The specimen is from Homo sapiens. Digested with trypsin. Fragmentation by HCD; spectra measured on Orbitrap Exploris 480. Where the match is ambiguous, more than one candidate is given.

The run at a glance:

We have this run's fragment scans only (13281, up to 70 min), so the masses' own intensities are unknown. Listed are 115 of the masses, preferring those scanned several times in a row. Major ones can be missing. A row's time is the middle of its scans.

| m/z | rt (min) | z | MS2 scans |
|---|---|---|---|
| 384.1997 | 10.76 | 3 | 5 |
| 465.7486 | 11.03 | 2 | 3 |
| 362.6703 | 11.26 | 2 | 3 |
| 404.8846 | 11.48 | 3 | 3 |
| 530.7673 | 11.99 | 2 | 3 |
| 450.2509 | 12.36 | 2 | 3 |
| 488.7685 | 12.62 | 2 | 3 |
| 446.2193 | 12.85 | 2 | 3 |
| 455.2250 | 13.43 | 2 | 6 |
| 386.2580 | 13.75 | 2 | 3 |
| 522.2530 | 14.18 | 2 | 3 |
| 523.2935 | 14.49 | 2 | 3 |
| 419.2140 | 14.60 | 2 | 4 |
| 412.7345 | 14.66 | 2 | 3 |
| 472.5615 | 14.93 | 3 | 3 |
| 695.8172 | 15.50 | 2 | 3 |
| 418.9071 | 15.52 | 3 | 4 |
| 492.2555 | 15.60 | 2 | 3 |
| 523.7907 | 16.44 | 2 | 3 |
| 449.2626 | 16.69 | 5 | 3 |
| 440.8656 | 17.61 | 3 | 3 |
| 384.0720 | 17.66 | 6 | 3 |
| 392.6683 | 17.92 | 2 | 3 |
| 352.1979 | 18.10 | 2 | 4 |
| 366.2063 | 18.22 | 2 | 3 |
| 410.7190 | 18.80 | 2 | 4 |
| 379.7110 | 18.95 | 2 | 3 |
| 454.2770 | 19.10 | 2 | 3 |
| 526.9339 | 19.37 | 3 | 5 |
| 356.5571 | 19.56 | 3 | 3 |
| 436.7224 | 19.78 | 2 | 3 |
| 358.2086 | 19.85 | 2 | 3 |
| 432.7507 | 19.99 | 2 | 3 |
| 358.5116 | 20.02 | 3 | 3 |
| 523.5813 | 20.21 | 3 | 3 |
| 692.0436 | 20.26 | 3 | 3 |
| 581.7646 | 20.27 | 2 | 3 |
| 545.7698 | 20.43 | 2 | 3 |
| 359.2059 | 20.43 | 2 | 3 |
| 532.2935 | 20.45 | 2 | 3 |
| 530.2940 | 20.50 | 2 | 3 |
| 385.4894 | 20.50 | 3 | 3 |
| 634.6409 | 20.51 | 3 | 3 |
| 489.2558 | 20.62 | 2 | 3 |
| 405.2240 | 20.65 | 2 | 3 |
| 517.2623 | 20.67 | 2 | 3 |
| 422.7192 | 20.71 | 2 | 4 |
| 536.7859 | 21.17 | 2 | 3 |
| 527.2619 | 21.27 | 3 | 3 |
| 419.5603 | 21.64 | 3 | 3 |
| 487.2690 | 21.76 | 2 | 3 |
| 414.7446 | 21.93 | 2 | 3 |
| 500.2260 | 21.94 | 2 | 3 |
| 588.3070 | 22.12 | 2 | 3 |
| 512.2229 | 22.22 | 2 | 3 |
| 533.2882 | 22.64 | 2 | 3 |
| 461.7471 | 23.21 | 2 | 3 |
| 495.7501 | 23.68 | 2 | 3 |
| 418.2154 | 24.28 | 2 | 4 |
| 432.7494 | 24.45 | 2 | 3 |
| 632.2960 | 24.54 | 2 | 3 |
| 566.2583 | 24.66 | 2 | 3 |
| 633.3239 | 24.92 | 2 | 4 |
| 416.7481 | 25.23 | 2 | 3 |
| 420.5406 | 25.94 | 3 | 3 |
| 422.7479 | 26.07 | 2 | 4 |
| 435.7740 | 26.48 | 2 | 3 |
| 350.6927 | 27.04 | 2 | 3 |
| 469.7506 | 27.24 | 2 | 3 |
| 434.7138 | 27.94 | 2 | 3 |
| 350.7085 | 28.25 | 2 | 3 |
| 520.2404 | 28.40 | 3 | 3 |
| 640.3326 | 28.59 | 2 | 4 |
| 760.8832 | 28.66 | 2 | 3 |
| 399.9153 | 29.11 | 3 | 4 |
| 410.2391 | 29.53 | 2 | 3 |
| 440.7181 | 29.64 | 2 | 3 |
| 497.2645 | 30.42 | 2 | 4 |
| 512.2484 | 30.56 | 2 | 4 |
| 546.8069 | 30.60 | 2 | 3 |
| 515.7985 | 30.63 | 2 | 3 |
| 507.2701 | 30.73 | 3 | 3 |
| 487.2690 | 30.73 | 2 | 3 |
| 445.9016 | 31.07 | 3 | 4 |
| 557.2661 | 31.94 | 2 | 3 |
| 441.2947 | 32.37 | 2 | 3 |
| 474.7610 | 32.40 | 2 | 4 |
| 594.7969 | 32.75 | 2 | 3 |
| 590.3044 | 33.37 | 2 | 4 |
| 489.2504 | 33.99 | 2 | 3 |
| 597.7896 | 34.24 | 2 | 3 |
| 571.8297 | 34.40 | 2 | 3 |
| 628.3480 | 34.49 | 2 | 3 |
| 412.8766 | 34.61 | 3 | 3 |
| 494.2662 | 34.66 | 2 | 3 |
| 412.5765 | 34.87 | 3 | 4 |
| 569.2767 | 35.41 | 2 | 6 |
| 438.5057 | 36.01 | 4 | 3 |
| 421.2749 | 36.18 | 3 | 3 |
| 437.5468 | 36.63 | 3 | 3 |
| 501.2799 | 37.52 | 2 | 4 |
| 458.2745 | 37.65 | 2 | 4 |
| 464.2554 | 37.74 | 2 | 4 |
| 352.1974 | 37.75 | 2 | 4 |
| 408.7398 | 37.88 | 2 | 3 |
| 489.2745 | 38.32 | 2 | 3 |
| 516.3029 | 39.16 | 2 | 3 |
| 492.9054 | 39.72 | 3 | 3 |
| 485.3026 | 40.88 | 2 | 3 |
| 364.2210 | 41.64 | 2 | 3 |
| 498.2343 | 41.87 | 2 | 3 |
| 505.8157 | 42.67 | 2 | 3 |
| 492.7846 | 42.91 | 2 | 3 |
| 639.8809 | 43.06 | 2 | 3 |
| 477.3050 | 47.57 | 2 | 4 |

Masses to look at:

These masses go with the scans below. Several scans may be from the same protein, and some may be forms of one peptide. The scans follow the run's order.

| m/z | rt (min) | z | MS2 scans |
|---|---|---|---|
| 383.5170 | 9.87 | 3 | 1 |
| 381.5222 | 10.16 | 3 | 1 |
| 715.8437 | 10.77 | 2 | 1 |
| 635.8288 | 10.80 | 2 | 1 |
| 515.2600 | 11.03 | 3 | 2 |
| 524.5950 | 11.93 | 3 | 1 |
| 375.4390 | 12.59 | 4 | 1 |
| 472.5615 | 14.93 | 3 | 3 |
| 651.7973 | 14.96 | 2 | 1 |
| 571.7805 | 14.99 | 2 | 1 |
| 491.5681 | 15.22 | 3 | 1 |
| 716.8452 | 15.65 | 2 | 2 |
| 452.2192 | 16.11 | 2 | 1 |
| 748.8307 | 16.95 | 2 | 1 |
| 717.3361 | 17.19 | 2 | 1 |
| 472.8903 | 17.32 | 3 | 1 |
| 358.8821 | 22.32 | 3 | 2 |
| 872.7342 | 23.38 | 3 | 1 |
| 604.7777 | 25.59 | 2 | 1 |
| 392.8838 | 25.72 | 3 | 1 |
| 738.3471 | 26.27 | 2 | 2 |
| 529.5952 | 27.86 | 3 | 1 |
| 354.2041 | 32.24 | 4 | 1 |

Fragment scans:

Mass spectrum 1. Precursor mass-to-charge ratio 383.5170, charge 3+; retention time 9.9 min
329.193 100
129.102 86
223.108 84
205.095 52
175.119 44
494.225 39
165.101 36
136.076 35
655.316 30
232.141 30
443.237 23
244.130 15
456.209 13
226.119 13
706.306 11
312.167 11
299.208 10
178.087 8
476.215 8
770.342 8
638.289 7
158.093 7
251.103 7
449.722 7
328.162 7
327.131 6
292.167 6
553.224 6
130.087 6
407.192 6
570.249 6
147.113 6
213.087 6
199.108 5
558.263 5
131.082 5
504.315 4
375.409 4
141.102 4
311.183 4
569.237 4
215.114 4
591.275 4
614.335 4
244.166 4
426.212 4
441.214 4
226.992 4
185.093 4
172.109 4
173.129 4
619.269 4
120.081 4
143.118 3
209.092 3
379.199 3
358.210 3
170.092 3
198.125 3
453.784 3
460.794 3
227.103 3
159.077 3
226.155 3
Hits:
* SYKDPDNPGR, 0.99
Peak annotations:
y1+: 175.119
y2+: 232.141
y3+: 329.193
y3++: 165.101
y4+: 443.237
y5+: 558.263
y6+: 655.316
y6++: 328.162
y7+: 770.342
y8++: 449.722
b2+: 251.103
b3+: 379.199
b4+: 494.225
b5+: 591.275
b6+: 706.306
y1-NH3+: 158.093
y2-NH3+: 215.114
y3-H2O+: 311.183
y3-NH3+: 312.167
y4-NH3+: 426.212
y6-NH3+: 638.289
y8-NH3++: 441.214
b4-H2O+: 476.215
a2+: 223.108
internal DP-CO: 185.093
internal DP: 213.087
internal KD: 244.130
internal YK: 292.167
internal PDN: 327.131
internal YKD: 407.192
internal KDPD: 456.209
imm. Y: 136.076

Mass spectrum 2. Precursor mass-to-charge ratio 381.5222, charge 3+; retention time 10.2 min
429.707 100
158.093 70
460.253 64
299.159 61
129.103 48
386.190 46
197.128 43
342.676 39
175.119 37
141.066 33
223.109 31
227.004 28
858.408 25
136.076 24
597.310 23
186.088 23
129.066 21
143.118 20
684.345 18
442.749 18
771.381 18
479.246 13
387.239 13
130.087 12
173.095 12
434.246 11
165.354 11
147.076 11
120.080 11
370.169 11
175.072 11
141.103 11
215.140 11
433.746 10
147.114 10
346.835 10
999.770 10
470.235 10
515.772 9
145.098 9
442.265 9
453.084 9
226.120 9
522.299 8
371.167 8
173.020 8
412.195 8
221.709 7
Hits:
* NAVSSSHGLDR, 0.99
Peak annotations:
y1+: 175.119
y4+: 460.253
y5+: 597.310
y5++: 299.159
y6+: 684.345
y6++: 342.676
y7+: 771.381
y7++: 386.190
y8+: 858.408
y8++: 429.707
y9++: 479.246
b2+: 186.088
y9-H2O++: 470.235
a2+: 158.093
internal SS-CO: 147.076
internal SS: 175.072

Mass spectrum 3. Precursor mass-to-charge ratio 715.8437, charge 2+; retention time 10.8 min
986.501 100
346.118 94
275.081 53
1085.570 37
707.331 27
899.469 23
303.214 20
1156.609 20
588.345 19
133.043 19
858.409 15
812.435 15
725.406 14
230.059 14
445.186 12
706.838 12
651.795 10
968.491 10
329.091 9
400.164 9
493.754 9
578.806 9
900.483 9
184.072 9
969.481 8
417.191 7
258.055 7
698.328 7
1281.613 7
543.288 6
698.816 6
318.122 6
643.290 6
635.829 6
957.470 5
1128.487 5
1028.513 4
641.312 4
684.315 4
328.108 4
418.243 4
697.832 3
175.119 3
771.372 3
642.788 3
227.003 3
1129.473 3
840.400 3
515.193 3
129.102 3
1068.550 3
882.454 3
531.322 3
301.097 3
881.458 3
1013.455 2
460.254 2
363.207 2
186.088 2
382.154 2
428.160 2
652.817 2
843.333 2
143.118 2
Hits:
* C(cam)NAVSSSHGLDRK, 0.99
Peak annotations:
y2+: 303.214
y3+: 418.243
y4+: 531.322
y5+: 588.345
y6+: 725.406
y6++: 363.207
y7+: 812.435
y8+: 899.469
y9+: 986.501
y9++: 493.754
y10+: 1085.570
y10++: 543.288
y11+: 1156.609
y11++: 578.806
y12++: 635.829
b2+: 275.081
b3+: 346.118
b4+: 445.186
b8+: 843.333
b10+: 1013.455
b12++: 642.788
y1-H2O+: 129.102
y8-H2O+: 881.458
y9-H2O+: 968.491
y9-NH3+: 969.481
y10-NH3+: 1068.550
b2-NH3+: 258.055
b3-H2O+: 328.108
b3-NH3+: 329.091
b4-NH3+: 428.160
b5-NH3+: 515.193
a1+: 133.043
a3+: 318.122
a4+: 417.191
precursor-H2O++: 706.838
precursor-NH3++: 707.331
internal NA: 186.088
y8-H2O+ iso1: 882.454

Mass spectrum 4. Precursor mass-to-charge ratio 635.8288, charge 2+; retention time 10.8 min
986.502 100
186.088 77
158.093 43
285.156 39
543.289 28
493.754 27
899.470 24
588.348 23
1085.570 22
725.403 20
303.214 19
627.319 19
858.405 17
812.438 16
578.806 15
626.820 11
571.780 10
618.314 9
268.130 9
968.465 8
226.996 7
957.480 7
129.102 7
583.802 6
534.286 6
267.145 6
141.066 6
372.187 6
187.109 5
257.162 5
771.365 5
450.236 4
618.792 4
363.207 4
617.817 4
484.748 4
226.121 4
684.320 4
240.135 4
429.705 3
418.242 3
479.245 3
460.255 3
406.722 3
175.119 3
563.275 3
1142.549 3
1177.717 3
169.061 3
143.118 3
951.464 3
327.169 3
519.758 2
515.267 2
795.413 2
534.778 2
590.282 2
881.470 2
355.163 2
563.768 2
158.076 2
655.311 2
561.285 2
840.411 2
Relative to scan 2, this peptide measures about 128.10 Da heavier. Recurring here: that scan's b2+. Moved by the same mass, divided by the ion's charge: that scan's y1+ to 303.214 (y2+ here), y4+ to 588.348 (y5+ here), y5+ to 725.403 (y6+ here), y5++ to 363.207 (y6++ here), y6+ to 812.438 (y7+ here).
Hits:
* NAVSSSHGLDRK, 0.99
Peak annotations:
y2+: 303.214
y3+: 418.242
y5+: 588.348
y6+: 725.403
y6++: 363.207
y7+: 812.438
y7++: 406.722
y8+: 899.470
y8++: 450.236
y9+: 986.502
y9++: 493.754
y10+: 1085.570
y10++: 543.289
y11++: 578.806
b2+: 186.088
b3+: 285.156
b4+: 372.187
y1-H2O+: 129.102
y7-NH3+: 795.413
y9-H2O++: 484.748
y10-H2O++: 534.286
y10-NH3++: 534.778
b2-NH3+: 169.061
b3-H2O+: 267.145
b3-NH3+: 268.130
b4-NH3+: 355.163
a2+: 158.093
a3+: 257.162
precursor-H2O++: 626.820
precursor-NH3++: 627.319
internal VS: 187.109

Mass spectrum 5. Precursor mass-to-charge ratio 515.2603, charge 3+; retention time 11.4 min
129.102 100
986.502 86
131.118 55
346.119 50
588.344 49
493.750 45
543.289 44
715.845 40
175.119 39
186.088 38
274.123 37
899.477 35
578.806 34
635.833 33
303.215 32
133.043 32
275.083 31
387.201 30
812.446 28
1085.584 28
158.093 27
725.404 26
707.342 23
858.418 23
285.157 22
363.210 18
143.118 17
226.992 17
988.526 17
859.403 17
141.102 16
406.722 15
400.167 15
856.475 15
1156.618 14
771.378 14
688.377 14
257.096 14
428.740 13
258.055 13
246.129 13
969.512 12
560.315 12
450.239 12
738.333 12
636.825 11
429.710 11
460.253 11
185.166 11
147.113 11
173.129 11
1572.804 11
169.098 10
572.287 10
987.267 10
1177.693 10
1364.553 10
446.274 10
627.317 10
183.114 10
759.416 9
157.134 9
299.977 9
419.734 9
Compared with scan 3, this peptide measures about 113.09 Da heavier. Shared peaks include that scan's y8+, y9+, y9++, y10+, y10++, y11+, y11++ and y12++.
Hits:
* IC(cam)NAVSSSHGLDRK, 0.99
Peak annotations:
y1+: 147.113
y2+: 303.215
y5+: 588.344
y6+: 725.404
y6++: 363.210
y7+: 812.446
y7++: 406.722
y8+: 899.477
y8++: 450.239
y9+: 986.502
y9++: 493.750
y10+: 1085.584
y10++: 543.289
y11+: 1156.618
y11++: 578.806
y12++: 635.833
y13++: 715.845
b2+: 274.123
y1-H2O+: 129.102
y12-NH3++: 627.317
y13-NH3++: 707.342
a2+: 246.129
internal NA-CO: 158.093
internal NA: 186.088
internal C(cam)N: 275.083
internal NAV: 285.157
internal C(cam)NA: 346.119
imm. C(cam): 133.043

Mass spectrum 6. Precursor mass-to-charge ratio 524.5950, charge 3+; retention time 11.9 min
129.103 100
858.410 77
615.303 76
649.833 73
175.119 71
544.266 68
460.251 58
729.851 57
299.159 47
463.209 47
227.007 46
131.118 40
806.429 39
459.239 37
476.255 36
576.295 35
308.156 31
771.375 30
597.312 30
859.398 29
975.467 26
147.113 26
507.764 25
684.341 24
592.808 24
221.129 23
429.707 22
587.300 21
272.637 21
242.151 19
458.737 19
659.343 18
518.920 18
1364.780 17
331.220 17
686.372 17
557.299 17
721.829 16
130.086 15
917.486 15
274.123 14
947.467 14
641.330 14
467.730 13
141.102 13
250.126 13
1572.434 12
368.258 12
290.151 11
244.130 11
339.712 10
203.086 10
Relative to scan 2, the neutral mass is about 429.22 Da heavier. Recurring here: that scan's y1+, y4+, y5+, y5++, y6+, y7+, y8+ and y8++. Moved by the same mass: that scan's b2+ to 615.303 (b5+ here).
Hits:
* RIC(cam)NAVSSSHGLDR, 0.99
Peak annotations:
y1+: 175.119
y4+: 460.251
y5+: 597.312
y5++: 299.159
y6+: 684.341
y7+: 771.375
y8+: 858.410
y8++: 429.707
b4+: 544.266
b4++: 272.637
b5+: 615.303
b5++: 308.156
b9+: 975.467
precursor-NH3+++: 518.920

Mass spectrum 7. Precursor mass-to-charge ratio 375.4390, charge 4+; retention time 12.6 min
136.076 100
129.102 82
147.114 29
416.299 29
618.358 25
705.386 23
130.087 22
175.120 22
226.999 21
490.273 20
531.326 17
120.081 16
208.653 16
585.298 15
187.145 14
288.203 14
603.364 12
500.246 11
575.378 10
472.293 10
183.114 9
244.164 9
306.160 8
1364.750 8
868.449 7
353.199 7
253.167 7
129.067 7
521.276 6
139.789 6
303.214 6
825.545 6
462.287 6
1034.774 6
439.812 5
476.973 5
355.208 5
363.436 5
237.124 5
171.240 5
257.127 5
Hits:
* MDKAGQYSSDLRK, 0.99
Peak annotations:
y1+: 147.114
y2+: 303.214
y3+: 416.299
y3++: 208.653
y4+: 531.326
y5+: 618.358
y6+: 705.386
y6++: 353.199
y7+: 868.449
y1-H2O+: 129.102
y1-NH3+: 130.087
precursor+++: 500.246
internal AG: 129.067
internal AGQ: 257.127
imm. Y: 136.076

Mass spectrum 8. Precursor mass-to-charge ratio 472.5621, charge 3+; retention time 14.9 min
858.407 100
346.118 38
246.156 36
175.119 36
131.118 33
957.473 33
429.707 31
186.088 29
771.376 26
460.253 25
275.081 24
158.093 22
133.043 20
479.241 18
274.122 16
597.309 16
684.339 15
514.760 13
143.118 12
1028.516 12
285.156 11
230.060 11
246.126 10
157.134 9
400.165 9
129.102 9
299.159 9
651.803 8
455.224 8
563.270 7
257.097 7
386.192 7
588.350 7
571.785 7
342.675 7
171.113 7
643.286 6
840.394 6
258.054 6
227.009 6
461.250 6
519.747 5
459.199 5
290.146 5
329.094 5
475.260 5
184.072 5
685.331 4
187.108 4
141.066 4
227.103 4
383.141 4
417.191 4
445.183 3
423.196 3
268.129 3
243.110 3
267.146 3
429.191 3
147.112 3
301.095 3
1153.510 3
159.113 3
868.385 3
Compared with scan 5, the neutral mass is about 128.09 Da lighter. Shared peaks include that scan's b2+. Moved by the same mass, divided by the ion's charge: that scan's y2+ to 175.119 (y1+ here), y5+ to 460.253 (y4+ here), y6+ to 597.309 (y5+ here), y6++ to 299.159 (y5++ here), y7+ to 684.339 (y6+ here).
Hits:
* IC(cam)NAVSSSHGLDR, 0.99
Peak annotations:
y1+: 175.119
y2+: 290.146
y4+: 460.253
y5+: 597.309
y5++: 299.159
y6+: 684.339
y6++: 342.675
y7+: 771.376
y7++: 386.192
y8+: 858.407
y8++: 429.707
y9+: 957.473
y9++: 479.241
y10+: 1028.516
y10++: 514.760
y11++: 571.785
y12++: 651.803
b2+: 274.122
b4+: 459.199
y1-NH3+: 158.093
y8-H2O+: 840.394
y11-NH3++: 563.270
y12-NH3++: 643.286
a2+: 246.126
internal AV-CO: 143.118
internal VS-CO: 159.113
internal AV: 171.113
internal NA: 186.088
internal VS: 187.108
internal C(cam)N: 275.081
internal NAV: 285.156
internal C(cam)NA: 346.118
internal HGLD: 423.196
internal C(cam)NAV: 445.183
imm. C(cam): 133.043

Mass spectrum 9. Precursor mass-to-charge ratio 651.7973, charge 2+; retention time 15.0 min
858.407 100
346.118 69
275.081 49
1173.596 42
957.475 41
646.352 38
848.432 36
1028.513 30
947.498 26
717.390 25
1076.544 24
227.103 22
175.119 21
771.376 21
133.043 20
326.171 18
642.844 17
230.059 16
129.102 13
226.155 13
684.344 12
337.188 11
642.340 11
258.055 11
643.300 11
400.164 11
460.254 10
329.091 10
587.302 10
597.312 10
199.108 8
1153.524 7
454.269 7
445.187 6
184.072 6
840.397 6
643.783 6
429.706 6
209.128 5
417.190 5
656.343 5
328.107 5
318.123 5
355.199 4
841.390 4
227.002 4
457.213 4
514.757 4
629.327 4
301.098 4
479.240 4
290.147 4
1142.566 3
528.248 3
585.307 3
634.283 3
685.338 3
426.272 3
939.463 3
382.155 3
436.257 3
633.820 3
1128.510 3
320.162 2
Compared with scan 8, the neutral mass is about 113.08 Da lighter. Shared peaks include scan 8's y6+, y7+, y8+, y8++, y9+, y9++, y10+ and y10++. Shifted by that mass: that scan's b4+ to 346.118 (b3+ here).
Hits:
* C(cam)NAVSSSHGLDR, 0.99
Peak annotations:
y1+: 175.119
y2+: 290.147
y4+: 460.254
y5+: 597.312
y6+: 684.344
y7+: 771.376
y8+: 858.407
y8++: 429.706
y9+: 957.475
y9++: 479.240
y10+: 1028.513
y10++: 514.757
y11+: 1142.566
b2+: 275.081
b3+: 346.118
b4+: 445.187
y8-H2O+: 840.397
y9-H2O+: 939.463
b2-NH3+: 258.055
b3-H2O+: 328.107
b3-NH3+: 329.091
a1+: 133.043
a3+: 318.123
a4+: 417.190

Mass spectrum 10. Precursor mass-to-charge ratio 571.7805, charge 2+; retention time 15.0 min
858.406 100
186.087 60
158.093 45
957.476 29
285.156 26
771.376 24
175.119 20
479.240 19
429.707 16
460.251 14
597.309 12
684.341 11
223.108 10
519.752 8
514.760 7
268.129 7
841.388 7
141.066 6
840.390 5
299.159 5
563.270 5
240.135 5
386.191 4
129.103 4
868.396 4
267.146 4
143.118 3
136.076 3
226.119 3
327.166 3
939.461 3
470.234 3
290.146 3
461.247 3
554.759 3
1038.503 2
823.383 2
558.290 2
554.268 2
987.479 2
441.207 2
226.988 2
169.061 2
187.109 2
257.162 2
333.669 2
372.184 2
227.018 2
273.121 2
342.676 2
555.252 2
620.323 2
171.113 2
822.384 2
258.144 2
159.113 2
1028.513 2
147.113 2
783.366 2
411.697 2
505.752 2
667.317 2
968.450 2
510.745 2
The same neutral mass as scan 2, in a different charge state, but 5 min later. The peaks in common include scan 2's y5++, y6+, y6++, y7+, y7++, y8+, y8++ and y9++.
Hits:
* NAVSSSHGLDR, 0.99
Peak annotations:
y1+: 175.119
y2+: 290.146
y4+: 460.251
y5+: 597.309
y5++: 299.159
y6+: 684.341
y6++: 342.676
y7+: 771.376
y7++: 386.191
y8+: 858.406
y8++: 429.707
y9+: 957.476
y9++: 479.240
y10+: 1028.513
y10++: 514.760
b2+: 186.087
b3+: 285.156
b4+: 372.184
b10+: 968.450
y2-NH3+: 273.121
y6-NH3+: 667.317
y6-H2O++: 333.669
y8-H2O+: 840.390
y8-NH3+: 841.388
y9-H2O+: 939.461
y9-H2O++: 470.234
y10-H2O++: 505.752
b2-NH3+: 169.061
b3-H2O+: 267.146
b3-NH3+: 268.129
b5-H2O+: 441.207
a2+: 158.093
a3+: 257.162
precursor-NH3++: 563.270
internal AV-CO: 143.118
internal VS-CO: 159.113
internal AV: 171.113
internal VS: 187.109
internal AVS-H2O: 240.135
internal AVS: 258.144

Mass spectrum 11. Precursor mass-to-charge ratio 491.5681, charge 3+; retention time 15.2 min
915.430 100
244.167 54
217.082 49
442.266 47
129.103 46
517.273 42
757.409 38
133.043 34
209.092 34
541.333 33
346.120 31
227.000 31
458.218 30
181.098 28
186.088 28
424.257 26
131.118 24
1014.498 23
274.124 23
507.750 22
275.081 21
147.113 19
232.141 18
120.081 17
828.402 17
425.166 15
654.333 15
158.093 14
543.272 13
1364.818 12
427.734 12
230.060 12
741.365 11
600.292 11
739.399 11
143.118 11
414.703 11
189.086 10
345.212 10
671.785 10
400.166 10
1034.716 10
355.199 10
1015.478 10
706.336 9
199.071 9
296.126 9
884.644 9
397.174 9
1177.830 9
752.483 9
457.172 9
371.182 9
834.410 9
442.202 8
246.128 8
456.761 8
Hits:
* IC(cam)NAVSSSHGLD(cam)R, 0.50
* other, 0.50
Peak annotations:
y4+: 517.273
y5+: 654.333
y6+: 741.365
y7+: 828.402
y7++: 414.703
y8+: 915.430
y8++: 458.218
y9+: 1014.498
y9++: 507.750
y10++: 543.272
y11++: 600.292
b2+: 274.124
y1-NH3+: 158.093
a2+: 246.128
internal C(cam)NA: 346.120
imm. C(cam): 133.043

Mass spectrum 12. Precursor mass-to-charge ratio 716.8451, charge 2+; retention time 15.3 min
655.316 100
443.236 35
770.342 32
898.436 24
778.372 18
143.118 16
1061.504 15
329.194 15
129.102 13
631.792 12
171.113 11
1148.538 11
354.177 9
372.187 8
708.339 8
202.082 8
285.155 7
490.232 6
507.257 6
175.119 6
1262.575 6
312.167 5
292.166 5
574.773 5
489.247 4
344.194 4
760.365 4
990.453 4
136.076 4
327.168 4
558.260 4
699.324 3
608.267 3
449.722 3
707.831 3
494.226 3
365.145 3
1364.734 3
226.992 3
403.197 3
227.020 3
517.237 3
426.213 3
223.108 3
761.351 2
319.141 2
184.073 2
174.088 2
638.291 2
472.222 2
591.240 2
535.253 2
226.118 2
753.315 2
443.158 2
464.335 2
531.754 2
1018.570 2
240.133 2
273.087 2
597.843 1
Compared with scan 1, the neutral mass is about 284.15 Da heavier. The peaks in common include scan 1's y1+, y3+, y4+, y5+, y6+, y7+ and y8++. Moved by the same mass: that scan's b2+ to 535.253 (b5+ here), b4+ to 778.372 (b7+ here), b6+ to 990.453 (b9+ here).
Hits:
* GLNSYKDPDNPGR, 0.99
Peak annotations:
y1+: 175.119
y3+: 329.194
y4+: 443.236
y5+: 558.260
y6+: 655.316
y7+: 770.342
y8+: 898.436
y8++: 449.722
y9+: 1061.504
y10+: 1148.538
y10++: 574.773
y11+: 1262.575
y11++: 631.792
b2+: 171.113
b3+: 285.155
b4+: 372.187
b5+: 535.253
b7+: 778.372
b9+: 990.453
y3-NH3+: 312.167
y4-NH3+: 426.213
y6-NH3+: 638.291
y7-NH3+: 753.315
b4-H2O+: 354.177
b5-H2O+: 517.237
b7-H2O+: 760.365
b7-NH3+: 761.351
a2+: 143.118
a4+: 344.194
a5+: 507.257
precursor-H2O++: 707.831
precursor-NH3++: 708.339
internal NS-CO: 174.088
internal NS-H2O: 184.073
internal NS: 202.082
internal YK: 292.166
internal NSY: 365.145
internal SYKD: 494.226
imm. Y: 136.076

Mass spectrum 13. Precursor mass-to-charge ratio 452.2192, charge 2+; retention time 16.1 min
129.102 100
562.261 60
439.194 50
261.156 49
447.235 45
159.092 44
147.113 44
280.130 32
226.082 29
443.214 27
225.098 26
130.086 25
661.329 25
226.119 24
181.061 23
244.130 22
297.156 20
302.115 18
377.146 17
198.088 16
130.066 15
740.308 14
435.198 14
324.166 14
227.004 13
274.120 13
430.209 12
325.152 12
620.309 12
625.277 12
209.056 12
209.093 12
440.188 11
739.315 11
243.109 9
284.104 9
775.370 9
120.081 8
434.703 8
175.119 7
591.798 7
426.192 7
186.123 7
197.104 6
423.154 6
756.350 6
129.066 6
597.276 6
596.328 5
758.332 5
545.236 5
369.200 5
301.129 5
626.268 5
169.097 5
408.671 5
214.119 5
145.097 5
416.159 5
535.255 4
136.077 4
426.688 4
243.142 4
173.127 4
Hits:
* QNVDWNK, 0.99
Peak annotations:
y1+: 147.113
y2+: 261.156
y3+: 447.235
y4+: 562.261
y5+: 661.329
y6+: 775.370
b2+: 243.109
y1-H2O+: 129.102
y1-NH3+: 130.086
y2-NH3+: 244.130
y3-NH3+: 430.209
y4-NH3+: 545.236
b2-H2O+: 225.098
b2-NH3+: 226.082
b3-H2O+: 324.166
b3-NH3+: 325.152
b4-H2O+: 439.194
b5-H2O+: 625.277
b6-H2O+: 739.315
precursor-H2O++: 443.214
internal NV-CO: 186.123
internal NV: 214.119
internal DW-CO: 274.120
internal WN: 301.129
internal DW: 302.115
internal DWN: 416.159
imm. W: 159.092

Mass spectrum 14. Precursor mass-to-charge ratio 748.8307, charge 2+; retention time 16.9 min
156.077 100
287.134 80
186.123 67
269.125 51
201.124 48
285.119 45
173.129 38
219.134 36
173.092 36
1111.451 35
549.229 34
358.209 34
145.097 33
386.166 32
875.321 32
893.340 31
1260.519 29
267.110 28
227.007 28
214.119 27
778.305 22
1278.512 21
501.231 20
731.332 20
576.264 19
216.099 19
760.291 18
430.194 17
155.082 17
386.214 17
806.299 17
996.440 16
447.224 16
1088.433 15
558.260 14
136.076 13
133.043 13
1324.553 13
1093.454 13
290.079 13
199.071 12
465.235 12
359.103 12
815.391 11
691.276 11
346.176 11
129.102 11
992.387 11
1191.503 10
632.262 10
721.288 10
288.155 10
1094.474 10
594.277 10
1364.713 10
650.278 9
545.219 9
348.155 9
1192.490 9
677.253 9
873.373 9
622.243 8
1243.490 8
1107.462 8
Hits:
* ATNVDGKESC(cam)ESLS, 0.99
Peak annotations:
y2+: 219.134
y9+: 996.440
y10+: 1111.451
y12+: 1324.553
b2+: 173.092
b3+: 287.134
b5+: 501.231
b6+: 558.260
b8+: 815.391
b11+: 1191.503
b12+: 1278.512
y2-H2O+: 201.124
y3-H2O+: 288.155
y10-H2O+: 1093.454
b2-H2O+: 155.082
b3-H2O+: 269.125
b12-H2O+: 1260.519
a2+: 145.097
internal NVDG: 386.166
internal TNVD: 430.194
imm. C(cam): 133.043

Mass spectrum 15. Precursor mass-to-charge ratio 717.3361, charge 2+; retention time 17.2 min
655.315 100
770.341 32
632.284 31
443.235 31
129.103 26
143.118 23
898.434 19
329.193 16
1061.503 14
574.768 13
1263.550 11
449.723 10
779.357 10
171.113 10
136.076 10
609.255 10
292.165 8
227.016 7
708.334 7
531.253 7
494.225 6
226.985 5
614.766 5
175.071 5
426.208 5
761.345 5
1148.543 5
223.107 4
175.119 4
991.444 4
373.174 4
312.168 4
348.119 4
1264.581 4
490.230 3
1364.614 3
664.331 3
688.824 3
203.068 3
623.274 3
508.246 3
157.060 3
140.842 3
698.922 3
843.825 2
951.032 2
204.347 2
Compared with scan 12, this peptide measures about 0.98 Da heavier. Recurring here: that scan's y4+, y6+, y7+, y8+, y8++, y9+, y10+ and y10++. Moved by the same mass, divided by the ion's charge: scan 12's b4+ to 373.174, b7+ to 779.357, b9+ to 991.444, y11+ to 1263.550, y11++ to 632.284.
Hits:
* GLN(deam)SYKDPDNPGR, 0.99
Peak annotations:
y1+: 175.119
y3+: 329.193
y4+: 443.235
y6+: 655.315
y7+: 770.341
y8+: 898.434
y8++: 449.723
y9+: 1061.503
y9++: 531.253
y10+: 1148.543
y10++: 574.768
y11+: 1263.550
y11++: 632.284
y12++: 688.824
b2+: 171.113
b4+: 373.174
b6+: 664.331
b7+: 779.357
b9+: 991.444
y3-NH3+: 312.168
y4-NH3+: 426.208
y11-H2O++: 623.274
b7-H2O+: 761.345
a2+: 143.118
precursor-H2O++: 708.334
internal N(deam)S-CO: 175.071
internal N(deam)S: 203.068
internal YK: 292.165
internal N(deam)SYK: 494.225
imm. Y: 136.076

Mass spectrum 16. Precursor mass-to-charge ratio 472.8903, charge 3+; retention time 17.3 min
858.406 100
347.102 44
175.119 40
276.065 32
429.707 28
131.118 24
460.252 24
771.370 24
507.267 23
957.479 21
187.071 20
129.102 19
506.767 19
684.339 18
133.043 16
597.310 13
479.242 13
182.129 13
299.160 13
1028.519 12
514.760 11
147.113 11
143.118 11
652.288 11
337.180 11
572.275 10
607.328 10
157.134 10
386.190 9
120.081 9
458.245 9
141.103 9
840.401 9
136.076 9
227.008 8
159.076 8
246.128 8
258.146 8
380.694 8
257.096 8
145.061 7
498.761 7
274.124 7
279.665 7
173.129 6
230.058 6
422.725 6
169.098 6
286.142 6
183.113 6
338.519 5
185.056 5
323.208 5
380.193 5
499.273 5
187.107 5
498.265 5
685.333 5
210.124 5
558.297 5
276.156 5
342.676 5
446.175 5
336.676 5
Relative to scan 8, the neutral mass is about 0.98 Da heavier. Shared peaks include scan 8's y7+, y7++, y8+, y8++, y9+, y9++, y10+ and y10++. Moved by the same mass, divided by the ion's charge: that scan's y11++ to 572.275, y12++ to 652.288.
Hits:
* IC(cam)N(deam)AVSSSHGLDR, 0.99
Peak annotations:
y1+: 175.119
y4+: 460.252
y5+: 597.310
y5++: 299.160
y6+: 684.339
y6++: 342.676
y7+: 771.370
y7++: 386.190
y8+: 858.406
y8++: 429.707
y9+: 957.479
y9++: 479.242
y10+: 1028.519
y10++: 514.760
y11++: 572.275
y12++: 652.288
b2+: 274.124
y8-H2O+: 840.401
a2+: 246.128
internal N(deam)A-CO: 159.076
internal VS-H2O: 169.098
internal N(deam)A: 187.071
internal VS: 187.107
internal AVS: 258.146
internal C(cam)N(deam): 276.065
internal N(deam)AV: 286.142
internal C(cam)N(deam)A: 347.102
imm. C(cam): 133.043

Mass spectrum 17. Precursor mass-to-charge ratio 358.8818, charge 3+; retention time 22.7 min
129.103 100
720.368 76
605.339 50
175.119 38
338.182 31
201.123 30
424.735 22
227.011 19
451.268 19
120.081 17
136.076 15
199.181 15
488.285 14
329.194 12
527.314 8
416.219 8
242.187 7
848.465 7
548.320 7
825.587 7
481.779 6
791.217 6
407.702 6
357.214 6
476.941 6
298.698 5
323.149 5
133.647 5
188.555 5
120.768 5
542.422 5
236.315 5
Hits:
* LLKDGPLYR, 0.99
Peak annotations:
y1+: 175.119
y2+: 338.182
y3+: 451.268
y4+: 548.320
y5+: 605.339
y6+: 720.368
y7+: 848.465
y7++: 424.735
b5+: 527.314
y7-NH3++: 416.219
a2+: 199.181
internal LK: 242.187
internal LKD: 357.214
imm. Y: 136.076

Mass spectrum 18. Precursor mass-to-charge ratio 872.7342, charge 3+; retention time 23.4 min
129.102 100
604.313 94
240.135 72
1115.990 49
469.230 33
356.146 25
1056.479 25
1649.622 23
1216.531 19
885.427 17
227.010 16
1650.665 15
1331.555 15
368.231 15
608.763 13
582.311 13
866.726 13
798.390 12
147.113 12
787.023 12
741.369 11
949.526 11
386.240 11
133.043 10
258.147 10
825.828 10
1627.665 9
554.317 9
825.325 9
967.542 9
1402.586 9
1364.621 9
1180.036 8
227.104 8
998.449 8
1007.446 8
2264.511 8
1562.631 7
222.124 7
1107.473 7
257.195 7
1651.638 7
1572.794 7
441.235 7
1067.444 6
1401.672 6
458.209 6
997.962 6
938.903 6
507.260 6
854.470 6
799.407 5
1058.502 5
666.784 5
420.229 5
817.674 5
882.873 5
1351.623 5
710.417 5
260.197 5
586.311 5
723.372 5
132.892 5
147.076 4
Hits:
* EKKPEELISC(cam)ADC(cam)GNSGHPSC(cam)LK, 0.99
Peak annotations:
y1+: 147.113
y2+: 260.197
y3+: 420.229
y4+: 507.260
y5+: 604.313
y7+: 798.390
y8+: 885.427
y10+: 1056.479
y11+: 1216.531
y11++: 608.763
y12+: 1331.555
y13+: 1402.586
y14+: 1562.631
y15+: 1649.622
y15++: 825.325
y19++: 1067.444
y20++: 1115.990
y21++: 1180.036
y21+++: 787.023
b2+: 258.147
b3+: 386.240
b6+: 741.369
b7+: 854.470
b8+: 967.542
y1-H2O+: 129.102
y5-H2O+: 586.311
y20-NH3++: 1107.473
b2-H2O+: 240.135
b3-H2O+: 368.231
b6-H2O+: 723.372
b8-H2O+: 949.526
b18-NH3++: 998.449
precursor-H2O+++: 866.726
internal PE: 227.104
internal KK: 257.195
internal PEE: 356.146
internal PSC(cam)L: 458.209
internal PEEL: 469.230
internal PEELI: 582.311
imm. C(cam): 133.043
y15++ iso1: 825.828

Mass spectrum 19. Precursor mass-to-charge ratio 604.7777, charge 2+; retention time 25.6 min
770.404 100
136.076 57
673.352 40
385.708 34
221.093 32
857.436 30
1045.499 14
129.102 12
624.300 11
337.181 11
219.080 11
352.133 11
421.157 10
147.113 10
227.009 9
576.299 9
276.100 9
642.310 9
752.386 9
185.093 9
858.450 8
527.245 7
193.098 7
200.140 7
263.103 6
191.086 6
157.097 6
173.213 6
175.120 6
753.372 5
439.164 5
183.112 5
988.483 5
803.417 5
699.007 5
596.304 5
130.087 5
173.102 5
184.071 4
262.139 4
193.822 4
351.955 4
Hits:
* YGMSPPGSVADK, 0.90
Peak annotations:
y1+: 147.113
y2+: 262.139
y6+: 576.299
y7+: 673.352
y7++: 337.181
y8+: 770.404
y8++: 385.708
y9+: 857.436
y10+: 988.483
y11+: 1045.499
b2+: 221.093
b3+: 352.133
b4+: 439.164
y1-H2O+: 129.102
y1-NH3+: 130.087
y8-H2O+: 752.386
y8-NH3+: 753.372
b4-H2O+: 421.157
a2+: 193.098
internal SP-CO: 157.097
internal SP: 185.093
internal MS-CO: 191.086
internal MS: 219.080
internal GMS: 276.100
internal PGSVAD: 527.245
imm. Y: 136.076

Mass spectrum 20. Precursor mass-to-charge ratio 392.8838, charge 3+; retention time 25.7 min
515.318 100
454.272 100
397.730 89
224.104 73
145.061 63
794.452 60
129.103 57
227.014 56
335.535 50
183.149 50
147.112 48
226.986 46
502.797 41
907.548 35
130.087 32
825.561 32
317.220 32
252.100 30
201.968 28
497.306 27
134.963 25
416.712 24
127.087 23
Hits:
* DGPLYRLNTK, 0.90
Peak annotations:
y1+: 147.112
y6+: 794.452
y6++: 397.730
y7++: 454.272
y8++: 502.797
y8+++: 335.535
y1-H2O+: 129.103
y1-NH3+: 130.087
b3-H2O+: 252.100
a2+: 145.061

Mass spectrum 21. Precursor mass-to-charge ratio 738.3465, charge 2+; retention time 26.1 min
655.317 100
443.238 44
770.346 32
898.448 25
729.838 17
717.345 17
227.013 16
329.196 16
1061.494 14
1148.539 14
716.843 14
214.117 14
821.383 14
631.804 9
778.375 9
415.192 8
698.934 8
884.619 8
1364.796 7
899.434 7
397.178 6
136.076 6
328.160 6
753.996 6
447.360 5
Against scan 12, the neutral mass is about 43.00 Da heavier. The peaks in common include scan 12's y3+, y4+, y6+, y7+, y8+, y9+, y10+ and y11++. Shifted by that mass: scan 12's b2+ to 214.117, b3+ to 328.160, b4+ to 415.192, b7+ to 821.383.
Hits:
* (carb)-GLNSYKDPDNPGR, 0.85
* other, 0.15
Peak annotations:
y3+: 329.196
y4+: 443.238
y6+: 655.317
y7+: 770.346
y8+: 898.448
y9+: 1061.494
y10+: 1148.539
y11++: 631.804
b2+: 214.117
b3+: 328.160
b4+: 415.192
b7+: 821.383
b4-H2O+: 397.178
precursor-NH3++: 729.838
imm. Y: 136.076

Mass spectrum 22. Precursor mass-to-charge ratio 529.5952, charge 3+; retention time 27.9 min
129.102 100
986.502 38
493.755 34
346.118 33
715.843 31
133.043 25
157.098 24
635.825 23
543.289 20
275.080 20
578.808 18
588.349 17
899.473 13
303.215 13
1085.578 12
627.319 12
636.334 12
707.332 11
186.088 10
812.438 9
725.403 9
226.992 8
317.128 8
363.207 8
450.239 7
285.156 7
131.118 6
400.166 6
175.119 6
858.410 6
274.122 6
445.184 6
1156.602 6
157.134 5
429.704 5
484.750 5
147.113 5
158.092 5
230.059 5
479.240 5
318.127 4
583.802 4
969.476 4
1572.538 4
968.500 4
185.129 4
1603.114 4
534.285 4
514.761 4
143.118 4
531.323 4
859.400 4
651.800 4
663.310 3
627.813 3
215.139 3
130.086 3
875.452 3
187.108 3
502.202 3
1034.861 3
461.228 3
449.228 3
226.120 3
Against scan 5, this peptide measures about 43.00 Da heavier. Recurring here: scan 5's y9+, y9++, y10+, y10++, y11+, y11++, y12++ and y13++. Moved by the same mass: that scan's b2+ to 317.128.
Hits:
* (carb)-IC(cam)NAVSSSHGLDRK, 0.85
* other, 0.15
Peak annotations:
y1+: 147.113
y2+: 303.215
y4+: 531.323
y5+: 588.349
y6+: 725.403
y6++: 363.207
y7+: 812.438
y8+: 899.473
y8++: 450.239
y9+: 986.502
y9++: 493.755
y10+: 1085.578
y10++: 543.289
y11+: 1156.602
y11++: 578.808
y12++: 635.825
y13++: 715.843
b1+: 157.098
b2+: 317.128
b4+: 502.202
y1-NH3+: 130.086
y9-H2O+: 968.500
y9-NH3+: 969.476
y9-H2O++: 484.750
y10-H2O++: 534.285
y12-NH3++: 627.319
y13-NH3++: 707.332
a1+: 129.102
internal NA-CO: 158.092
internal NA: 186.088
internal VS: 187.108
internal C(cam)N: 275.080
internal NAV: 285.156
internal C(cam)NA: 346.118
internal C(cam)NAV: 445.184
imm. C(cam): 133.043

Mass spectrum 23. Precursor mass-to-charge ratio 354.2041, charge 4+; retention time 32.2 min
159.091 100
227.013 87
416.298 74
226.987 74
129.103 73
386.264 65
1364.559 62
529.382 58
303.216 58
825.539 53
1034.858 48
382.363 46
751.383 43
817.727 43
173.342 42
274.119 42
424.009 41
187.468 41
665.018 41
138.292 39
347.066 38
Hits:
* QNVDWNKLIKR, 0.90
Peak annotations:
y2+: 303.216
y3+: 416.298
y4+: 529.382
y6++: 386.264
imm. W: 159.091

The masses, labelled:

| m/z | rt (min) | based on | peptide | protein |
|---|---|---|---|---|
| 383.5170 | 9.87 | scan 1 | SYKDPDNPGR | KAT6A (or a close relative) |
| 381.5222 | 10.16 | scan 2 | NAVSSSHGLDR | KAT6A |
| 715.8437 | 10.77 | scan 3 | C(cam)NAVSSSHGLDRK | KAT6A |
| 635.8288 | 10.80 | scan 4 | NAVSSSHGLDRK | KAT6A |
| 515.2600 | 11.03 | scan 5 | IC(cam)NAVSSSHGLDRK | KAT6A |
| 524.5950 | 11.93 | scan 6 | RIC(cam)NAVSSSHGLDR | KAT6A |
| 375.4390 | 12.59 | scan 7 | MDKAGQYSSDLRK | C3 of Bos taurus, a contaminant |
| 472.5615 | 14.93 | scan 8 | IC(cam)NAVSSSHGLDR | KAT6A |
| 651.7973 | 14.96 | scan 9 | C(cam)NAVSSSHGLDR | KAT6A |
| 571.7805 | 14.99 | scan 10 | NAVSSSHGLDR | KAT6A |
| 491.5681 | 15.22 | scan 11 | IC(cam)NAVSSSHGLD(cam)R (only a guess) | KAT6A, if the peptide is right |
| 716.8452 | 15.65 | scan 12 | GLNSYKDPDNPGR | KAT6A |
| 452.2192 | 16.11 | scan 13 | QNVDWNK | KAT6A |
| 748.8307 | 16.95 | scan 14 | ATNVDGKESC(cam)ESLS | KAT6A |
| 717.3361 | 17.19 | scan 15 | GLN(deam)SYKDPDNPGR | KAT6A |
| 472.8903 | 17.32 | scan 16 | IC(cam)N(deam)AVSSSHGLDR | KAT6A |
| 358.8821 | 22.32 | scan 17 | LLKDGPLYR | KAT6A |
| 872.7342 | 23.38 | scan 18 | EKKPEELISC(cam)ADC(cam)GNSGHPSC(cam)LK | KAT6A |
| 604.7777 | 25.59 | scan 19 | YGMSPPGSVADK | MRPL24 |
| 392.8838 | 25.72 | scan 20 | DGPLYRLNTK | KAT6A |
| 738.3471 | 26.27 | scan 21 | (carb)-GLNSYKDPDNPGR | KAT6A |
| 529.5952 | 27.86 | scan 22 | (carb)-IC(cam)NAVSSSHGLDRK | KAT6A |
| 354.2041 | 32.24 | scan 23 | QNVDWNKLIKR | KAT6A |

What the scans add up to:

- Scans 1, 2, 3, 4, 5, 6, 8, 9, 10, 12, 13, 14, 15, 16, 17, 18, 20, 21, 22 and 23: 15 peptides of Histone acetyltransferase KAT6A (KAT6A, Q92794). These scans cover residues 31-45, 67-79, 95-105, 160-186 and 221-243 of its 2004 residues. 1 of the peptides could also come from a close relative. Scan 11 may belong here too.